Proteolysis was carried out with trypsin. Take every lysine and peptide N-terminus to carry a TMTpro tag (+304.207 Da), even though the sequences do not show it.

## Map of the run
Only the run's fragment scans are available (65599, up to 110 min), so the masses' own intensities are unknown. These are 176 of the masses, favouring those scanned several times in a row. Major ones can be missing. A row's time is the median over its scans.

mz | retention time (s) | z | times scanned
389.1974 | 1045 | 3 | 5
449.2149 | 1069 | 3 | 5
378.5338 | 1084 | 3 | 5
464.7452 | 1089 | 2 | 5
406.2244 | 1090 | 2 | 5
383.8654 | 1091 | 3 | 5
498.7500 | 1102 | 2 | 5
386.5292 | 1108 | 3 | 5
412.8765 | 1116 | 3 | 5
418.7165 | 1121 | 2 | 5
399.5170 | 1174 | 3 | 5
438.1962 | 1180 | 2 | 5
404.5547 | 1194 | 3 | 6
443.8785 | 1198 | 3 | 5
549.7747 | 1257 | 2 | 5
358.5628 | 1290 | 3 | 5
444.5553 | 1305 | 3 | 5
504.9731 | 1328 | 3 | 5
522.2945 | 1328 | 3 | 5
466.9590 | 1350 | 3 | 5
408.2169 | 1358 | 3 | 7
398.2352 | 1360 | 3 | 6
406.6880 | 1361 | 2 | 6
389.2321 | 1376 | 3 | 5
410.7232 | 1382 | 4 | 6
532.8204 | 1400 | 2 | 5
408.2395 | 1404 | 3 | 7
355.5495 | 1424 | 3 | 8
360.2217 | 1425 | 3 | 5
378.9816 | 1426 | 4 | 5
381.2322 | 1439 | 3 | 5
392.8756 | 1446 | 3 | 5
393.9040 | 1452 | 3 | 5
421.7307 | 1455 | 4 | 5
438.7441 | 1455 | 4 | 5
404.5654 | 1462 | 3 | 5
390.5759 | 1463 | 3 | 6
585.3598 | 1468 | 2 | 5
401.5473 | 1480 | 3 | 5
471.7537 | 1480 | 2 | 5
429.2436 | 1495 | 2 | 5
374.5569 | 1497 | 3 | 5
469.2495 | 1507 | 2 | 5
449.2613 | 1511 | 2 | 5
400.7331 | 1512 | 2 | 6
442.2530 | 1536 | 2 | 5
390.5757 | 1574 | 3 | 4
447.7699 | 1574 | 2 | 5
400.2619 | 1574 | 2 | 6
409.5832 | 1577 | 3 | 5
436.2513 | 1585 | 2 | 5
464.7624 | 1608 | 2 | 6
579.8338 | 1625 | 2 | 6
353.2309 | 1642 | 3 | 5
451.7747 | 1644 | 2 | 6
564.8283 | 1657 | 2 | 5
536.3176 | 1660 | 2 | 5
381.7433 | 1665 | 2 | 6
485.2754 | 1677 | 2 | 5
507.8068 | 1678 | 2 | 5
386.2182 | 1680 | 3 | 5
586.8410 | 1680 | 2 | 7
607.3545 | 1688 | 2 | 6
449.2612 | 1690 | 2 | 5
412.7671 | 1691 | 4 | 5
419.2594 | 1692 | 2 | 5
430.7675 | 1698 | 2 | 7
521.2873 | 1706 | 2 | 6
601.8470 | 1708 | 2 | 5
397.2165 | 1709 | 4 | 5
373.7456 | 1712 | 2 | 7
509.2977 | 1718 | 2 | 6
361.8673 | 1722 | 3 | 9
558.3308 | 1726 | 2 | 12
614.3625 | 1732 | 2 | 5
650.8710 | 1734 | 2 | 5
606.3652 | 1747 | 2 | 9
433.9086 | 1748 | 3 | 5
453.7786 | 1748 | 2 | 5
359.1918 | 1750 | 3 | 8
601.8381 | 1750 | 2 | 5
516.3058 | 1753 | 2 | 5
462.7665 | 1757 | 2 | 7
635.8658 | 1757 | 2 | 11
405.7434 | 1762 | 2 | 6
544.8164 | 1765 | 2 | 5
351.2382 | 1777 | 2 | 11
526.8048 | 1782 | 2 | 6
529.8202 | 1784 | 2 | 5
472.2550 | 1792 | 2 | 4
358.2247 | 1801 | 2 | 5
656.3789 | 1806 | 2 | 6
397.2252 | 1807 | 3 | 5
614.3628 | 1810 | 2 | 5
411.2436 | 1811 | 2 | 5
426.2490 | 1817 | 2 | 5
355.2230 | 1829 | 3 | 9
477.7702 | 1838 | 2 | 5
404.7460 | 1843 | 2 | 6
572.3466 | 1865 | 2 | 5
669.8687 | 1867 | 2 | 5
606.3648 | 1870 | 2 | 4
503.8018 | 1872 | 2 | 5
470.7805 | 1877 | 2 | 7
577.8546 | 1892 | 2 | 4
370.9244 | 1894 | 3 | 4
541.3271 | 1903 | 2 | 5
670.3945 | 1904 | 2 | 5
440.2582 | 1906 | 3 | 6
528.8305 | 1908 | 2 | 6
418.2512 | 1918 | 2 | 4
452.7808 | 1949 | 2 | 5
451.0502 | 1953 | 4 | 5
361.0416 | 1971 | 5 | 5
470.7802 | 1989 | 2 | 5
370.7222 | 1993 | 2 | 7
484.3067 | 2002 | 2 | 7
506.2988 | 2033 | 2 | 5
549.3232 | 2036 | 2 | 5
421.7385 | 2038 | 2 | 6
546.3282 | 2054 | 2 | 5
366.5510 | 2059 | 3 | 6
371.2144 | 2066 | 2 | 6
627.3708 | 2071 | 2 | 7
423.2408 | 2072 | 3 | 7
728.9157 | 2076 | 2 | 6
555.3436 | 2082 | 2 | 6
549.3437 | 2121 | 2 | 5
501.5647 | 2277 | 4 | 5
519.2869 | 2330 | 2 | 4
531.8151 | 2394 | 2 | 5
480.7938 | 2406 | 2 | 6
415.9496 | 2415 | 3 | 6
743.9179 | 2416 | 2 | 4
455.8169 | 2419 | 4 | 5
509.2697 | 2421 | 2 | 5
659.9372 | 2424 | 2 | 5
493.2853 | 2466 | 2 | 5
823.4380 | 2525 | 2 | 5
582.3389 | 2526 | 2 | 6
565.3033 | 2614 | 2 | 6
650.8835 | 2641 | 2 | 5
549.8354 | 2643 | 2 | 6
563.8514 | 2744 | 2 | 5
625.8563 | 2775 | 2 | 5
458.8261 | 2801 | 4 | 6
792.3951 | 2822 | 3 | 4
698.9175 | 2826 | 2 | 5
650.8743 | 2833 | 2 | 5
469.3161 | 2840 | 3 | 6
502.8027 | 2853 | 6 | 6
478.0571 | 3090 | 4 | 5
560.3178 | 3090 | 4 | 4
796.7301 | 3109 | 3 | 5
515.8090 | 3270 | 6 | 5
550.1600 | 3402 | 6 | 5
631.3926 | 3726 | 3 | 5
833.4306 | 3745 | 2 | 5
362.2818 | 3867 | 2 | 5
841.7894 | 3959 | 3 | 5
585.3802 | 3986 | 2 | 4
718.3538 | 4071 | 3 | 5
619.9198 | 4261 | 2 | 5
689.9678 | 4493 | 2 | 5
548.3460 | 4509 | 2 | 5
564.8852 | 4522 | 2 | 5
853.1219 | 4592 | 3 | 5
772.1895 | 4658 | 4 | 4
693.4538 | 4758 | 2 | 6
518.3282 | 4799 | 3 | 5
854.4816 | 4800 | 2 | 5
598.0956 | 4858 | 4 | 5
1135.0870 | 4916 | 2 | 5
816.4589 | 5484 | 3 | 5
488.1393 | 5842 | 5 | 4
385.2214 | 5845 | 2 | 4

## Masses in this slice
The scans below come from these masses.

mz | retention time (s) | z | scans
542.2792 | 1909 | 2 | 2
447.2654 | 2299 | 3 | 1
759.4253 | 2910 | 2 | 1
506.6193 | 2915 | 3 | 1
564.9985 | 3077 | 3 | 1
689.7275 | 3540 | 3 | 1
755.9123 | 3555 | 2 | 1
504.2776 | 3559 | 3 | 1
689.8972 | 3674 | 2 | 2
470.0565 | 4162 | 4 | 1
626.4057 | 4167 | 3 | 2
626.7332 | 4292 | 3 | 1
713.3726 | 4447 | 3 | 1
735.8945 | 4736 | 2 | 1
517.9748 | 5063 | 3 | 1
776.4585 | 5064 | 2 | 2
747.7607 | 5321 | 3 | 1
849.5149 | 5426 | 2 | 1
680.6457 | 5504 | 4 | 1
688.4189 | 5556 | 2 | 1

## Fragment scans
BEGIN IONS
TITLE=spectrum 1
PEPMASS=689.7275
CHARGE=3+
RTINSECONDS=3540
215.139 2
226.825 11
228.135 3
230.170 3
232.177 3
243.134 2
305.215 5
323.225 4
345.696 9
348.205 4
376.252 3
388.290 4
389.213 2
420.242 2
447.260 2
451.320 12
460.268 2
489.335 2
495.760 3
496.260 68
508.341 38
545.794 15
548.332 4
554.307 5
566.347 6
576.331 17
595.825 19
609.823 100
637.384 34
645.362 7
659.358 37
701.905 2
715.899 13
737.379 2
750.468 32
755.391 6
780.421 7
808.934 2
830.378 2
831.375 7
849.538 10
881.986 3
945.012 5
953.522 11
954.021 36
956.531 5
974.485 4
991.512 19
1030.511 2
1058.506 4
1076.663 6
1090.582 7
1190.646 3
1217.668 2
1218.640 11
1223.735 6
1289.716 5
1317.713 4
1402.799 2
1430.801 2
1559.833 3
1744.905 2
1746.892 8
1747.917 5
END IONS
Candidate sequences:
1. GRGDSVDVQVLEGK, 0.99
Annotated peaks:
| m/z | ion |
|---|---|
| 215.14 | internal-LE-CO |
| 228.14 | internal-VQ |
| 243.13 | internal-LE |
| 305.22 | whole tag |
| 345.70 | b4^2+ |
| 389.21 | b5^2+ |
| 451.32 | y1 |
| 496.26 | b7^2+ |
| 508.34 | y2 |
| 545.79 | b8^2+ |
| 609.82 | b9^2+ |
| 637.38 | y3 |
| 659.36 | b10^2+ |
| 715.90 | b11^2+ |
| 750.47 | y4 |
| 780.42 | b12^2+ |
| 808.93 | b13^2+ |
| 849.54 | y5 |
| 974.49 | b7-NH3 |
| 991.51 | b7 |
| 1076.66 | y7 |
| 1090.58 | b8 |
| 1190.65 | a9 |
| 1218.64 | b9 |
| 1289.72 | a10 |
| 1317.71 | b10 |
| 1402.80 | a11 |
| 1430.80 | b11 |
| 1559.83 | b12 |

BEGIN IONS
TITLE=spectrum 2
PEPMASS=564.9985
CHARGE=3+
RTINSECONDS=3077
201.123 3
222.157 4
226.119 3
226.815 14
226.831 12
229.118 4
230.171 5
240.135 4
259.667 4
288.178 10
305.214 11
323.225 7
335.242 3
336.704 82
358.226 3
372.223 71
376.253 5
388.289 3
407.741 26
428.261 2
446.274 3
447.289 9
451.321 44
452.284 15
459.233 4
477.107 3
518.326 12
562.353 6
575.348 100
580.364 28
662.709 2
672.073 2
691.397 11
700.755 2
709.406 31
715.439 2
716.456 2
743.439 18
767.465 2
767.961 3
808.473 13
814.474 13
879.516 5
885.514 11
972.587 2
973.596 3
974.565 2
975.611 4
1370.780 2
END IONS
Candidate sequences:
1. AAAGPAAAVEEK, 0.99
Annotated peaks:
| m/z | ion |
|---|---|
| 201.12 | internal-VE-CO |
| 226.12 | internal-AGP |
| 229.12 | internal-VE |
| 240.14 | internal-PAA |
| 305.21 | whole tag |
| 376.25 | b1 |
| 447.29 | b2 |
| 451.32 | y1 |
| 518.33 | b3 |
| 562.35 | y2-H2O |
| 575.35 | b4 |
| 580.36 | y2 |
| 691.40 | y3-H2O |
| 709.41 | y3 |
| 715.44 | a6 |
| 743.44 | b6 |
| 808.47 | y4 |
| 814.47 | b7 |
| 879.52 | y5 |
| 885.51 | b8 |

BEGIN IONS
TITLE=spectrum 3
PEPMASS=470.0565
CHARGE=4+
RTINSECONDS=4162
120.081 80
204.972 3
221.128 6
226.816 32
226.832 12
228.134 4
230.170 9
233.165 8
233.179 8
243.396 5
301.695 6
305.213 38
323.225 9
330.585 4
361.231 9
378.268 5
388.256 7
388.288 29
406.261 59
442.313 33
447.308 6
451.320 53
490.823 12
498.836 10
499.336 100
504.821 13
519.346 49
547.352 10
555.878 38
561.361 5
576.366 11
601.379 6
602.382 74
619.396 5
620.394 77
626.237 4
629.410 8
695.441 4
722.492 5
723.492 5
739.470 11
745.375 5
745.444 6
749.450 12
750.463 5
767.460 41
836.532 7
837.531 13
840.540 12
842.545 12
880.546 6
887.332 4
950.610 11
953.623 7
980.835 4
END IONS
Candidate sequences:
1. TLTFLNKK, 0.99
Annotated peaks:
| m/z | ion |
|---|---|
| 120.08 | imm F |
| 228.13 | internal-LN |
| 305.21 | whole tag |
| 378.27 | a1 |
| 406.26 | b1 |
| 442.31 | y2^2+ |
| 451.32 | y1 |
| 490.82 | y3-NH3^2+ |
| 499.34 | y3^2+ |
| 519.35 | b2 |
| 547.35 | internal-NK |
| 555.88 | y4^2+ |
| 602.38 | b3-H2O |
| 620.39 | b3 |
| 629.41 | y5^2+ |
| 739.47 | a4 |
| 749.45 | b4-H2O |
| 767.46 | b4 |
| 880.55 | b5 |

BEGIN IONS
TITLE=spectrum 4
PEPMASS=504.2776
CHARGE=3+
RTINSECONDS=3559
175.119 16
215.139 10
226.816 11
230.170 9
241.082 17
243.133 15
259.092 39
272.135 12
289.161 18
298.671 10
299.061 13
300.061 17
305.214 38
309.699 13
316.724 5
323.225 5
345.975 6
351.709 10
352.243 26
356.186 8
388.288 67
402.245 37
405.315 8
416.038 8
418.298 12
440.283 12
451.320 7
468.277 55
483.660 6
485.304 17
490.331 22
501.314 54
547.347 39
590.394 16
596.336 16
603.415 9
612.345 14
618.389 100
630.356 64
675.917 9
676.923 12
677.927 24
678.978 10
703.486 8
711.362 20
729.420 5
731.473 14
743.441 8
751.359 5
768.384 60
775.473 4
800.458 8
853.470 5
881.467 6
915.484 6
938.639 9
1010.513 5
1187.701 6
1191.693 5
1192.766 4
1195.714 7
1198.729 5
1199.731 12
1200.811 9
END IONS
Candidate sequences:
1. YQDGLEVINR, 0.99
Annotated peaks:
| m/z | ion |
|---|---|
| 175.12 | y1 |
| 272.14 | y2-NH3 |
| 289.16 | y2 |
| 305.21 | whole tag |
| 402.25 | y3 |
| 440.28 | a1 |
| 468.28 | b1 |
| 501.31 | y4 |
| 596.34 | b2 |
| 612.35 | y5-H2O |
| 630.36 | y5 |
| 711.36 | b3 |
| 743.44 | y6 |
| 751.36 | b4-NH3 |
| 768.38 | b4 |
| 800.46 | y7 |
| 853.47 | a5 |
| 881.47 | b5 |
| 915.48 | y8 |
| 1010.51 | b6 |

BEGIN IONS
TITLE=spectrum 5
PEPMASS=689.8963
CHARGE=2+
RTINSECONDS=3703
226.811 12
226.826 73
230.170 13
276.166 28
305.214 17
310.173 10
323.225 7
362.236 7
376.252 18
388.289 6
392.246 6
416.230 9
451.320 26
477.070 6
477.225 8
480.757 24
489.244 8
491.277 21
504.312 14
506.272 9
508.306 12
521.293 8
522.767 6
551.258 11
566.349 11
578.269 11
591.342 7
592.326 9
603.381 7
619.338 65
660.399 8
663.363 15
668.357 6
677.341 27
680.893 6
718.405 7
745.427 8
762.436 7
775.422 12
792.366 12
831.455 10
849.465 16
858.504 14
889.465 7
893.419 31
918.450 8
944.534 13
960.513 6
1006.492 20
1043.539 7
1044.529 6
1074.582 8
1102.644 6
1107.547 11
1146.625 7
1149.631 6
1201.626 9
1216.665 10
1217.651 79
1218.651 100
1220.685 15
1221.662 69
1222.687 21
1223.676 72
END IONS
Candidate sequences:
1. SEAAVSILER, 0.90
Annotated peaks:
| m/z | ion |
|---|---|
| 305.21 | whole tag |
| 392.25 | b1 |
| 521.29 | b2 |
| 592.33 | b3 |
| 663.36 | b4 |
| 680.89 | prec-H2O^2+ |
| 762.44 | b5 |
| 831.46 | b6-H2O |
| 849.47 | b6 |
| 858.50 | y8 |
| 944.53 | b7-H2O |

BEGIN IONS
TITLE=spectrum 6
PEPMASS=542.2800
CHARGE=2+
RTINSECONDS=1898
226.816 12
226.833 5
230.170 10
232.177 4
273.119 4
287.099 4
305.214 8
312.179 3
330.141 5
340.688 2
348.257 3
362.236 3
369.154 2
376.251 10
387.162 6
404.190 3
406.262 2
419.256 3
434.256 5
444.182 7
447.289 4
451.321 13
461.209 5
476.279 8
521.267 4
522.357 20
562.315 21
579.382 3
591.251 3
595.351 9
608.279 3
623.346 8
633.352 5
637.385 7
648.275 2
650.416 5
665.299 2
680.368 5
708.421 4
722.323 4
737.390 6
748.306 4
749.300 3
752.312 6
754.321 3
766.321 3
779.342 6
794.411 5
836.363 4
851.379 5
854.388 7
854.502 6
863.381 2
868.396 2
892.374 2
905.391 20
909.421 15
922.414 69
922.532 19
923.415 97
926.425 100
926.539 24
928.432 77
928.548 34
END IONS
Candidate sequences:
1. GGGFGGGN[Deamidated]R, 0.90
Annotated peaks:
| m/z | ion |
|---|---|
| 273.12 | y2-NH3 |
| 305.21 | whole tag |
| 330.14 | y3-NH3 |
| 362.24 | b1 |
| 387.16 | y4-NH3 |
| 404.19 | y4 |
| 419.26 | b2 |
| 444.18 | y5-NH3 |
| 461.21 | y5 |
| 476.28 | b3 |
| 591.25 | y6-NH3 |
| 595.35 | a4 |
| 608.28 | y6 |
| 623.35 | b4 |
| 648.28 | y7-NH3 |
| 665.30 | y7 |
| 680.37 | b5 |
| 722.32 | y8 |
| 737.39 | b6 |
| 794.41 | b7 |

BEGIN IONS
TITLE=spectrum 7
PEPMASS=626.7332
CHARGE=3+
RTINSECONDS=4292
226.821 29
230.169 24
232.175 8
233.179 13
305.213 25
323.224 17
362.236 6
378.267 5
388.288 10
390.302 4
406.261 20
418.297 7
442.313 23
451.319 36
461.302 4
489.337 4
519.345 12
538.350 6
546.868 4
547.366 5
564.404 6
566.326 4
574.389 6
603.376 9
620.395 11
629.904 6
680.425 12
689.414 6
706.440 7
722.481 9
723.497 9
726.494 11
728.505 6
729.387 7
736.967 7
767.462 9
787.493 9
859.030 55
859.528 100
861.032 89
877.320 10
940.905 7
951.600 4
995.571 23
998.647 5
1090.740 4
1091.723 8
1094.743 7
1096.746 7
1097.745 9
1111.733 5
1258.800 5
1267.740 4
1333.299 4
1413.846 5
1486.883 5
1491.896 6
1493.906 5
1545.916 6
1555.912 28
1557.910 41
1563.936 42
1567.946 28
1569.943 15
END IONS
Compared with scan 3, the neutral mass is about 0.98 Da heavier. The peaks in common include scan 3's b1, b2, b3, b4, y1 and y2^2+. Moved by the same mass, divided by the ion's charge: scan 3's y5^2+ to 629.90.
Candidate sequences:
1. TLTFLN[Deamidated]KK, 0.99
Annotated peaks:
| m/z | ion |
|---|---|
| 305.21 | whole tag |
| 378.27 | a1 |
| 406.26 | b1 |
| 442.31 | y2^2+ |
| 451.32 | y1 |
| 519.35 | b2 |
| 620.40 | b3 |
| 629.90 | y5^2+ |
| 680.43 | y6^2+ |
| 736.97 | y7^2+ |
| 767.46 | b4 |
| 995.57 | b6 |
| 998.65 | y3 |
| 1111.73 | y4 |
| 1258.80 | y5 |

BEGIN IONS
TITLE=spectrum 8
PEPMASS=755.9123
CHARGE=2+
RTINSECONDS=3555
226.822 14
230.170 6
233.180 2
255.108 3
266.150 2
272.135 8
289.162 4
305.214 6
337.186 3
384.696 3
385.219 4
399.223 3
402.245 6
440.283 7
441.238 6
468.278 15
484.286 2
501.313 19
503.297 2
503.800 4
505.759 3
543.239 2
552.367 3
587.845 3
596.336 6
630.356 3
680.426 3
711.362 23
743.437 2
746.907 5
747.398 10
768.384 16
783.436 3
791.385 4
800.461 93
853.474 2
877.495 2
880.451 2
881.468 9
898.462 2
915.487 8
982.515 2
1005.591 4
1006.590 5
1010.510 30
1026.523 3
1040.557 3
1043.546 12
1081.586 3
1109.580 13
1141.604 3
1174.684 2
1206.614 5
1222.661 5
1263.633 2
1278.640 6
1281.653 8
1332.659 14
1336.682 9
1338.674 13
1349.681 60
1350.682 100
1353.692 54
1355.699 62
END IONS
The same neutral mass as scan 4, at another charge and at about the same time. Recurring here: scan 4's b6, y2, y3, y4, y5, y6, y7 and y8.
Candidate sequences:
1. YQDGLEVINR, 0.99
Annotated peaks:
| m/z | ion |
|---|---|
| 272.14 | y2-NH3 |
| 289.16 | y2 |
| 305.21 | whole tag |
| 385.22 | y3-NH3 |
| 399.22 | internal-GLEV |
| 402.25 | y3 |
| 440.28 | a1 |
| 468.28 | b1 |
| 484.29 | y4-NH3 |
| 501.31 | y4 |
| 596.34 | b2 |
| 630.36 | y5 |
| 711.36 | b3 |
| 743.44 | y6 |
| 746.91 | prec-H2O^2+ |
| 747.40 | prec-NH3^2+ |
| 768.38 | b4 |
| 783.44 | y7-NH3 |
| 800.46 | y7 |
| 853.47 | a5 |
| 881.47 | b5 |
| 898.46 | y8-NH3 |
| 915.49 | y8 |
| 982.52 | a6 |
| 1010.51 | b6 |
| 1026.52 | y9-NH3 |
| 1043.55 | y9 |
| 1081.59 | a7 |
| 1109.58 | b7 |
| 1222.66 | b8 |

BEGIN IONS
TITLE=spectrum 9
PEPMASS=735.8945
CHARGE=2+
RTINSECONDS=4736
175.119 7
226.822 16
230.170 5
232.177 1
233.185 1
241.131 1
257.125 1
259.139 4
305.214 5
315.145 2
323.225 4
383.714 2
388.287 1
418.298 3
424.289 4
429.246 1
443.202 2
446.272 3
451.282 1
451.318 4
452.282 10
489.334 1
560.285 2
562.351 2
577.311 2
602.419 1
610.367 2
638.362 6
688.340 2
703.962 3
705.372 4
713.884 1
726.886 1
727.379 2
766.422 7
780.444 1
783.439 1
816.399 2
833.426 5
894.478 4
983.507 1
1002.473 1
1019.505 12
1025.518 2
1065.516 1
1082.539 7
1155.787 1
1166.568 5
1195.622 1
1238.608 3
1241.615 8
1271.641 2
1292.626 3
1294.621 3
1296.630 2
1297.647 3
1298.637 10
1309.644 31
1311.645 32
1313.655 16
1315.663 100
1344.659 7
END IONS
Candidate sequences:
1. FWQQMGLTR, 0.99
Annotated peaks:
| m/z | ion |
|---|---|
| 175.12 | y1 |
| 259.14 | y2-NH3 |
| 305.21 | whole tag |
| 424.29 | a1 |
| 429.25 | y4-NH3 |
| 443.20 | internal-WQQ |
| 446.27 | y4 |
| 452.28 | b1 |
| 560.29 | y5-NH3 |
| 577.31 | y5 |
| 610.37 | a2 |
| 638.36 | b2 |
| 688.34 | y6-NH3 |
| 705.37 | y6 |
| 726.89 | prec-H2O^2+ |
| 727.38 | prec-NH3^2+ |
| 766.42 | b3 |
| 816.40 | y7-NH3 |
| 833.43 | y7 |
| 894.48 | b4 |
| 1002.47 | y8-NH3 |
| 1019.51 | y8 |
| 1025.52 | b5 |
| 1065.52 | b6-NH3 |
| 1082.54 | b6 |
| 1195.62 | b7 |

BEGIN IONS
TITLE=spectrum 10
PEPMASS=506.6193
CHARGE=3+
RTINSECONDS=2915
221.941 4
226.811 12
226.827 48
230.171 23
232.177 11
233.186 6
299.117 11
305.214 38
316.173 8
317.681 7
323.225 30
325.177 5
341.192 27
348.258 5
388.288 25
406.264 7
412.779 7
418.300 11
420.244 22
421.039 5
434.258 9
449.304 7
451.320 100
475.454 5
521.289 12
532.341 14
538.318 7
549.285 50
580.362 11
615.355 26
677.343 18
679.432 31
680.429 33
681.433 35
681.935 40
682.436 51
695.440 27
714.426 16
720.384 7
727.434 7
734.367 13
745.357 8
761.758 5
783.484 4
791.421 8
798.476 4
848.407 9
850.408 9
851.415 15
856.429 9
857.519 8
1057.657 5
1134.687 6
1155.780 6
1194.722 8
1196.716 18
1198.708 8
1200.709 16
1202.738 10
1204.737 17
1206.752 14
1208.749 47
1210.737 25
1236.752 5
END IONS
Candidate sequences:
1. ESQAAFEK, 0.99
Annotated peaks:
| m/z | ion |
|---|---|
| 305.21 | whole tag |
| 406.26 | a1 |
| 434.26 | b1 |
| 451.32 | y1 |
| 521.29 | b2 |
| 580.36 | y2 |
| 720.38 | b4 |
| 727.43 | y3 |
| 791.42 | b5 |
| 798.48 | y4 |

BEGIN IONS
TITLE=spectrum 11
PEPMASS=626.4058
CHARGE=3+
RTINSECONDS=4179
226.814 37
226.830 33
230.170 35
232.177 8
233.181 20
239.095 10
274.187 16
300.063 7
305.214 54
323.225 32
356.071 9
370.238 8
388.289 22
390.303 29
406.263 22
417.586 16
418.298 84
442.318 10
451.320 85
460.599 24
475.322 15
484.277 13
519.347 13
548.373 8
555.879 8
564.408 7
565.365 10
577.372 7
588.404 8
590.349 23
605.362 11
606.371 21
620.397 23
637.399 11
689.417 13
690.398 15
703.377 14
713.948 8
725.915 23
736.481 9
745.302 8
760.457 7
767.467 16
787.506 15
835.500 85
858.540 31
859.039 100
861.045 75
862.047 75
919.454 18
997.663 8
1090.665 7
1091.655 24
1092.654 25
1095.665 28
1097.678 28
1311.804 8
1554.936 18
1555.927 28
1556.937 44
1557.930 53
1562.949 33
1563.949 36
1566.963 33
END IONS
Same neutral mass as scan 3, at another charge and at about the same time. The peaks in common include that scan's b1, b2, b3, b4, y1, y2^2+ and y4^2+.
Candidate sequences:
1. TLTFLNKK, 0.90
Annotated peaks:
| m/z | ion |
|---|---|
| 305.21 | whole tag |
| 406.26 | b1 |
| 442.32 | y2^2+ |
| 451.32 | y1 |
| 519.35 | b2 |
| 555.88 | y4^2+ |
| 620.40 | b3 |
| 713.95 | b7^2+ |
| 736.48 | y7^2+ |
| 767.47 | b4 |
| 997.66 | y3 |

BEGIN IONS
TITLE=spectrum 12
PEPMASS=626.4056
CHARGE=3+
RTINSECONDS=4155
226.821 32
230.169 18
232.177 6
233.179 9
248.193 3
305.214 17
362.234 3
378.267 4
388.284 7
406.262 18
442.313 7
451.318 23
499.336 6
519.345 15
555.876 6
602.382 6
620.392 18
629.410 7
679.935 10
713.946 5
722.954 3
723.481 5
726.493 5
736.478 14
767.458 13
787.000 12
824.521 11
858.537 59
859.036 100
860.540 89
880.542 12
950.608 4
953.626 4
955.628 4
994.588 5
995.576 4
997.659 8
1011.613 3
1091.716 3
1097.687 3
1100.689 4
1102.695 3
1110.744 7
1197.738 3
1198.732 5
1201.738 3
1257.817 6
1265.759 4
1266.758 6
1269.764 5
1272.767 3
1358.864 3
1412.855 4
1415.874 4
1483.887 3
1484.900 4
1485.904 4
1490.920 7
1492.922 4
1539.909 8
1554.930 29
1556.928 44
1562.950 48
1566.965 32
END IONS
The same precursor as scan 11 and at about the same time. Recurring here: that scan's b3, b4, b7^2+, y1, y2^2+, y3, y4^2+ and y7^2+.
Candidate sequences:
1. TLTFLNKK, 0.99
Annotated peaks:
| m/z | ion |
|---|---|
| 305.21 | whole tag |
| 378.27 | a1 |
| 406.26 | b1 |
| 442.31 | y2^2+ |
| 451.32 | y1 |
| 499.34 | y3^2+ |
| 519.35 | b2 |
| 555.88 | y4^2+ |
| 602.38 | b3-H2O |
| 620.39 | b3 |
| 629.41 | y5^2+ |
| 679.94 | y6^2+ |
| 713.95 | b7^2+ |
| 736.48 | y7^2+ |
| 767.46 | b4 |
| 880.54 | b5 |
| 994.59 | b6 |
| 997.66 | y3 |
| 1110.74 | y4 |
| 1257.82 | y5 |
| 1358.86 | y6 |

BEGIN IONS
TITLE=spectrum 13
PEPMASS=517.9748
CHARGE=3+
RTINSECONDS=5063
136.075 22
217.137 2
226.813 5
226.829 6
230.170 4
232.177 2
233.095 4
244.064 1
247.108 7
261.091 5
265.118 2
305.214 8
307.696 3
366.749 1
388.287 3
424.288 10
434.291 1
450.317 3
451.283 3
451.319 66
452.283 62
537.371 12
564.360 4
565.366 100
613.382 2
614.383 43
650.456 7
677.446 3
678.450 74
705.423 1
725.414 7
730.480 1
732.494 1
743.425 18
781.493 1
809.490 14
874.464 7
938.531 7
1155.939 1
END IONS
Candidate sequences:
1. FIIMEYK, 0.99
Annotated peaks:
| m/z | ion |
|---|---|
| 136.08 | imm Y |
| 233.10 | internal-ME-CO |
| 261.09 | internal-ME |
| 305.21 | whole tag |
| 307.70 | y2^2+ |
| 424.29 | a1 |
| 434.29 | y1-NH3 |
| 451.32 | y1 |
| 452.28 | b1 |
| 537.37 | a2 |
| 565.37 | b2 |
| 614.38 | y2 |
| 650.46 | a3 |
| 678.45 | b3 |
| 725.41 | y3-H2O |
| 743.43 | y3 |
| 781.49 | a4 |
| 809.49 | b4 |
| 874.46 | y4 |
| 938.53 | b5 |

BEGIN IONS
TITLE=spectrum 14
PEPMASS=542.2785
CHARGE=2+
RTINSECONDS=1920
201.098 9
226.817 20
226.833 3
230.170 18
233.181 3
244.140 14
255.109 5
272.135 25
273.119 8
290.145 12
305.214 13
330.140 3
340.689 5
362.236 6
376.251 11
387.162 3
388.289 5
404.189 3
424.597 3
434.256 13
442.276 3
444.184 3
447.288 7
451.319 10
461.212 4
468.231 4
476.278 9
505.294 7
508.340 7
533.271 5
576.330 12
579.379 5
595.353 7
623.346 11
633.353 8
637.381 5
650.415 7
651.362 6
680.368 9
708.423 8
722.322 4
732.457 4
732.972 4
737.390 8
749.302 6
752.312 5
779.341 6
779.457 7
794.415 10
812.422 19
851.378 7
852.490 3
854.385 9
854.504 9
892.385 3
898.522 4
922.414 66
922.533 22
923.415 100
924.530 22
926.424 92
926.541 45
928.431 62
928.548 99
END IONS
Same precursor as scan 6 and at about the same time. The peaks in common include scan 6's b3, b4, b5, b6, b7, y4, y5 and y8.
Candidate sequences:
1. GGGFGGGN[Deamidated]R, 0.80
2. none of these, 0.20
Annotated peaks:
| m/z | ion |
|---|---|
| 272.14 | y2-H2O |
| 273.12 | y2-NH3 |
| 290.15 | y2 |
| 305.21 | whole tag |
| 330.14 | y3-NH3 |
| 362.24 | b1 |
| 387.16 | y4-NH3 |
| 404.19 | y4 |
| 444.18 | y5-NH3 |
| 461.21 | y5 |
| 476.28 | b3 |
| 533.27 | prec-H2O^2+ |
| 595.35 | a4 |
| 623.35 | b4 |
| 680.37 | b5 |
| 722.32 | y8 |
| 737.39 | b6 |
| 794.42 | b7 |

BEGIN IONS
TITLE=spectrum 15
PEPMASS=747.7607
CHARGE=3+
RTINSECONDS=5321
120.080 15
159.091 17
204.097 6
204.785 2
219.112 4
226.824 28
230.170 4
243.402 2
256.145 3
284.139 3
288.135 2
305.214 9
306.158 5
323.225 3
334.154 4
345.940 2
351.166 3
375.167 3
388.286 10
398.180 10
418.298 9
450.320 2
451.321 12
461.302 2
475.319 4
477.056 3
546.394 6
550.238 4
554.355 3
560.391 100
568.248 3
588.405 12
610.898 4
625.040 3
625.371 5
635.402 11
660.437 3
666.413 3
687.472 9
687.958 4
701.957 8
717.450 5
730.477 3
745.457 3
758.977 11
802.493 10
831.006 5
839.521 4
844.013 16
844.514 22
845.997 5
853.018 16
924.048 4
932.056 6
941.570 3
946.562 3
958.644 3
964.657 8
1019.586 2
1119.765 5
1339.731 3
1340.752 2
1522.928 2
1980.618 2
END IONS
Candidate sequences:
1. LGIVKPWNSTWFAN, 0.99
Annotated peaks:
| m/z | ion |
|---|---|
| 120.08 | imm F |
| 159.09 | imm W |
| 204.10 | y2 |
| 219.11 | internal-FA |
| 256.15 | internal-PW-CO |
| 284.14 | internal-PW |
| 288.14 | internal-TW |
| 305.21 | whole tag |
| 306.16 | internal-WF-CO |
| 334.15 | internal-WF |
| 351.17 | y3 |
| 375.17 | internal-STW |
| 398.18 | internal-PWN |
| 418.30 | b1 |
| 475.32 | b2 |
| 560.39 | b5^2+ |
| 588.41 | b3 |
| 687.47 | b4 |
| 701.96 | b7^2+ |
| 758.98 | b8^2+ |
| 802.49 | b9^2+ |
| 844.01 | b10-H2O^2+ |
| 844.51 | b10-H2O^2+ isotope |
| 853.02 | b10^2+ |
| 1019.59 | b12^2+ |
| 1119.77 | b5 |

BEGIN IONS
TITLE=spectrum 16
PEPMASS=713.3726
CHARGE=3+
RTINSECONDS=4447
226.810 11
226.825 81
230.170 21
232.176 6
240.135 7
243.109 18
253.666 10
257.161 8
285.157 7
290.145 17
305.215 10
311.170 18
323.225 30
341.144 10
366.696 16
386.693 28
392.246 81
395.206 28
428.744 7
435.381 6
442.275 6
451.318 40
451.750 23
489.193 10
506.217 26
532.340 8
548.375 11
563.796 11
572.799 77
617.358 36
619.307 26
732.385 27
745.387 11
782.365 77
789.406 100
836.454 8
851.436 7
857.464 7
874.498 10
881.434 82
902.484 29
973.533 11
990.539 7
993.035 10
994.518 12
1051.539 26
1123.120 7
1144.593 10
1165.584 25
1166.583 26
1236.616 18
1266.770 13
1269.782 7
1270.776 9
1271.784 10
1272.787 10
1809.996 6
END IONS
Candidate sequences:
1. SPQDGLANGIVYISEDR, 0.99
Annotated peaks:
| m/z | ion |
|---|---|
| 243.11 | internal-ANG |
| 285.16 | internal-NGI |
| 290.15 | y2 |
| 305.22 | whole tag |
| 341.14 | internal-PQD |
| 392.25 | b1 |
| 489.19 | y4-NH3 |
| 506.22 | y4 |
| 617.36 | b3 |
| 619.31 | y5 |
| 732.39 | b4 |
| 782.37 | y6 |
| 789.41 | b5 |
| 874.50 | a6 |
| 881.43 | y7 |
| 902.48 | b6 |
| 973.53 | b7 |
| 994.52 | y8 |
| 1051.54 | y9 |
| 1144.59 | b9 |
| 1165.58 | y10 |
| 1166.58 | y10 isotope |
| 1236.62 | y11 |

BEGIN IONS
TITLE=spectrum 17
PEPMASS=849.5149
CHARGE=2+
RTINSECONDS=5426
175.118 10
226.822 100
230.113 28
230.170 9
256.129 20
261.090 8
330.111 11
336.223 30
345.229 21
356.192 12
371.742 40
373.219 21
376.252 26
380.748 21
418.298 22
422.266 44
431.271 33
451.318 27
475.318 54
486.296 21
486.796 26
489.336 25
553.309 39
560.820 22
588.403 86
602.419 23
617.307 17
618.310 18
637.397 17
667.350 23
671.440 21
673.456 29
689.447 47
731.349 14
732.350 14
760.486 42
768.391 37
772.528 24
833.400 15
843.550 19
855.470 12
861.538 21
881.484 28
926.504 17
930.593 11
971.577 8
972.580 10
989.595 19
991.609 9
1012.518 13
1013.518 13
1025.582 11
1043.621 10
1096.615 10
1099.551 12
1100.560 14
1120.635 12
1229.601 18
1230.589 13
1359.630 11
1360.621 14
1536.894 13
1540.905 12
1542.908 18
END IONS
Candidate sequences:
1. IAIAVASMWK, 0.99
Annotated peaks:
| m/z | ion |
|---|---|
| 418.30 | b1 |
| 451.32 | y1 |
| 489.34 | b2 |
| 602.42 | b3 |
| 637.40 | y2 |
| 673.46 | b4 |
| 772.53 | b5 |
| 843.55 | b6 |
| 855.47 | y4 |
| 926.50 | y5 |
| 930.59 | b7 |
| 1025.58 | y6 |
| 1043.62 | b8-H2O |
| 1096.62 | y7 |

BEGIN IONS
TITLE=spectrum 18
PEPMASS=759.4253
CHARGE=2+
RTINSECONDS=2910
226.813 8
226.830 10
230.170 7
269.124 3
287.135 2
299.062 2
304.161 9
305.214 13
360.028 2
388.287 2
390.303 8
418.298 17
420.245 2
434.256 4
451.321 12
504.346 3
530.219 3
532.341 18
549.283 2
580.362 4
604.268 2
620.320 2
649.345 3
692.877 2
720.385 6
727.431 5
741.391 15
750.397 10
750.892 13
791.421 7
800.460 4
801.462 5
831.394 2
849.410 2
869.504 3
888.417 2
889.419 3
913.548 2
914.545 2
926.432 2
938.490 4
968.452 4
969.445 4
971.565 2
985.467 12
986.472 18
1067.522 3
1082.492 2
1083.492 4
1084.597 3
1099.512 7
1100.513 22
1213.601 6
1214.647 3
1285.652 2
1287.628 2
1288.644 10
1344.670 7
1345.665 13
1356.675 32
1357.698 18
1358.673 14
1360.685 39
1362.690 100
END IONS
Same neutral mass as scan 10, in a different charge state and at about the same time. Shared peaks include scan 10's b1, b4, b5, y1, y2 and y3.
Candidate sequences:
1. ESQAAFEK, 0.90
Annotated peaks:
| m/z | ion |
|---|---|
| 305.21 | whole tag |
| 434.26 | b1 |
| 451.32 | y1 |
| 580.36 | y2 |
| 649.35 | b3 |
| 720.39 | b4 |
| 727.43 | y3 |
| 791.42 | b5 |
| 869.50 | y5 |
| 938.49 | b6 |
| 1084.60 | y7 |
Likely interfering peptide: INPGNIGNEER, charge 2, m/z 758.91; its peaks: y2 304.16, b2 532.34, y5 604.27, b5 800.46, y7 831.39, y8 888.42, b6 913.55, y9 985.47, y10 1099.51

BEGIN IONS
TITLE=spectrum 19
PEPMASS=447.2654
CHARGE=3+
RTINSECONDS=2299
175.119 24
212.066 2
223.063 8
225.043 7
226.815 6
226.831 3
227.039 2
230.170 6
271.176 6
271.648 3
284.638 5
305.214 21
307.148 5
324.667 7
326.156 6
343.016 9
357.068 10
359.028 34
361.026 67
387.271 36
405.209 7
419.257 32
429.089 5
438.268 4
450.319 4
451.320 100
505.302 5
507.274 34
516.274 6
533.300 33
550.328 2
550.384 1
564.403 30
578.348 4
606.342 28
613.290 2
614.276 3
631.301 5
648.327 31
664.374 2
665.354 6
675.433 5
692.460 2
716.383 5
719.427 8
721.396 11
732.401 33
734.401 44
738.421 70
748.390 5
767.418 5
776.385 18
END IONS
Candidate sequences: no confident match

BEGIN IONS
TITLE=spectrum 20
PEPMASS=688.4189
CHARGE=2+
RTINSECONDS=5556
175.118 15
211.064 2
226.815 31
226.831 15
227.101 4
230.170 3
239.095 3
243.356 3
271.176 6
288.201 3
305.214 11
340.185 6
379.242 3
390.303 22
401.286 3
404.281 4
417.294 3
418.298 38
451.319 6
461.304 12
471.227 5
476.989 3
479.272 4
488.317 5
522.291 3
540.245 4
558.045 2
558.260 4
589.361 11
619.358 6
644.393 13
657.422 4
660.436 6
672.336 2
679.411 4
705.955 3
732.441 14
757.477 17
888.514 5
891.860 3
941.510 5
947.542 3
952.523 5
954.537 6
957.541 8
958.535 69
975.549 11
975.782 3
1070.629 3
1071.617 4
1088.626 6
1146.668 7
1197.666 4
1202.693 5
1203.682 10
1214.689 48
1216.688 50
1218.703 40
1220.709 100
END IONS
Candidate sequences:
1. LPELMSLLR, 0.99
Annotated peaks:
| m/z | ion |
|---|---|
| 175.12 | y1 |
| 271.18 | y2-NH3 |
| 288.20 | y2 |
| 305.21 | whole tag |
| 340.19 | internal-PEL |
| 390.30 | a1 |
| 401.29 | y3 |
| 418.30 | b1 |
| 471.23 | internal-PELM |
| 488.32 | y4 |
| 558.26 | internal-PELMS |
| 619.36 | y5 |
| 644.39 | b3 |
| 679.41 | prec-H2O^2+ |
| 732.44 | y6 |
| 757.48 | b4 |
| 888.51 | b5 |
| 941.51 | y8-NH3 |
| 957.54 | b6-H2O |
| 958.54 | y8 |
| 975.55 | b6 |
| 1070.63 | b7-H2O |
| 1088.63 | b7 |

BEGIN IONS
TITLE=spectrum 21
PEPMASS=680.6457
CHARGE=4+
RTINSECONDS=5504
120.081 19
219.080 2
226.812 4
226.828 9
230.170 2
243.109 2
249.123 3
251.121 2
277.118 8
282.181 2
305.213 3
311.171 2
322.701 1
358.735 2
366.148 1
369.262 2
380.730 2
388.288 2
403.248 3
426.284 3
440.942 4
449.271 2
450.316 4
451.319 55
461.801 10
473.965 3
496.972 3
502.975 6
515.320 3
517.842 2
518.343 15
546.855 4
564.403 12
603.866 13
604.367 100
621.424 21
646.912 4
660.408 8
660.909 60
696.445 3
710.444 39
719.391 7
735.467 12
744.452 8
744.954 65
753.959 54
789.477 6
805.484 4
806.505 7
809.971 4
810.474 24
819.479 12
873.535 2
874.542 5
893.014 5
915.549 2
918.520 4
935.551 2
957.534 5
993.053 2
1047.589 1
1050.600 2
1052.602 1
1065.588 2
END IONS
Candidate sequences:
1. KNAIGDIVSMFEANGLK, 0.99
Annotated peaks:
| m/z | ion |
|---|---|
| 120.08 | imm F |
| 219.08 | internal-SM |
| 243.11 | internal-ANG |
| 249.12 | internal-FE-CO |
| 277.12 | internal-FE |
| 305.21 | whole tag |
| 366.15 | internal-SMF |
| 369.26 | b1^2+ |
| 426.28 | b2^2+ |
| 451.32 | y1 |
| 461.80 | b3^2+ |
| 518.34 | b4^2+ |
| 546.86 | b5^2+ |
| 564.40 | y2 |
| 604.37 | b6^2+ |
| 621.42 | y3 |
| 660.91 | b7^2+ |
| 710.44 | b8^2+ |
| 735.47 | y4 |
| 744.95 | b9-H2O^2+ |
| 753.96 | b9^2+ |
| 789.48 | y5-NH3 |
| 806.51 | y5 |
| 810.47 | b10-H2O^2+ |
| 819.48 | b10^2+ |
| 893.01 | b11^2+ |
| 918.52 | y6-NH3 |
| 935.55 | y6 |
| 957.53 | b12^2+ |
| 993.05 | b13^2+ |
| 1065.59 | y7-NH3 |

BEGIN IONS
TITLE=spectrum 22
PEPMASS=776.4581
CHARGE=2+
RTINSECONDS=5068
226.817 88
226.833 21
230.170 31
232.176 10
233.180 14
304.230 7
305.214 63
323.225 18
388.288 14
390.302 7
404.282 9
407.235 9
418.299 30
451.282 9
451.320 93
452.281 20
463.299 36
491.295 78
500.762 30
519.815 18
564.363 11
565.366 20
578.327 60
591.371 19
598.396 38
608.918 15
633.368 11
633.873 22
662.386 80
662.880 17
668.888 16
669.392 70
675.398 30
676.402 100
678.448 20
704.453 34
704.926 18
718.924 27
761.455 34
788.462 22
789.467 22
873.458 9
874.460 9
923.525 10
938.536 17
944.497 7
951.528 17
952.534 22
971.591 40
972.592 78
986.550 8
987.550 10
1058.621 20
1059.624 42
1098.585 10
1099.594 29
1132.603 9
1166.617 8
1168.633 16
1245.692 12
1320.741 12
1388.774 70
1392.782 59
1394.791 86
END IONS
Same neutral mass as scan 13, in a different charge state and at about the same time. Shared peaks include scan 13's b1, b2, b3, b5, y1 and y4.
Candidate sequences:
1. FIIMEYK, 0.90
Annotated peaks:
| m/z | ion |
|---|---|
| 305.21 | whole tag |
| 451.32 | y1 |
| 452.28 | b1 |
| 565.37 | b2 |
| 678.45 | b3 |
| 874.46 | y4 |
| 938.54 | b5 |
| 987.55 | y5 |

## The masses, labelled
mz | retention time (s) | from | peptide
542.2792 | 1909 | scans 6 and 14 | GGGFGGGN[Deamidated]R
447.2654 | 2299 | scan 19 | unassigned
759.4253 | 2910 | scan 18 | ESQAAFEK
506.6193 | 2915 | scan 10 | ESQAAFEK
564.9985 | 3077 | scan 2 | AAAGPAAAVEEK
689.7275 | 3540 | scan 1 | GRGDSVDVQVLEGK
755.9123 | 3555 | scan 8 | YQDGLEVINR
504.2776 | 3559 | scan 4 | YQDGLEVINR
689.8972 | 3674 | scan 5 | SEAAVSILER
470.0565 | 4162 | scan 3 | TLTFLNKK
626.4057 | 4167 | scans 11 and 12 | TLTFLNKK
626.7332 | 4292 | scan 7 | TLTFLN[Deamidated]KK
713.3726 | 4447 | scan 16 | SPQDGLANGIVYISEDR
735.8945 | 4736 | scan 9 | FWQQMGLTR
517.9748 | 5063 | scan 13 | FIIMEYK
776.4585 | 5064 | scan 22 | FIIMEYK
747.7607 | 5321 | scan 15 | LGIVKPWNSTWFAN
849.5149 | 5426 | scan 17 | IAIAVASMWK
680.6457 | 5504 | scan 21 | KNAIGDIVSMFEANGLK
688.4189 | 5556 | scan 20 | LPELMSLLR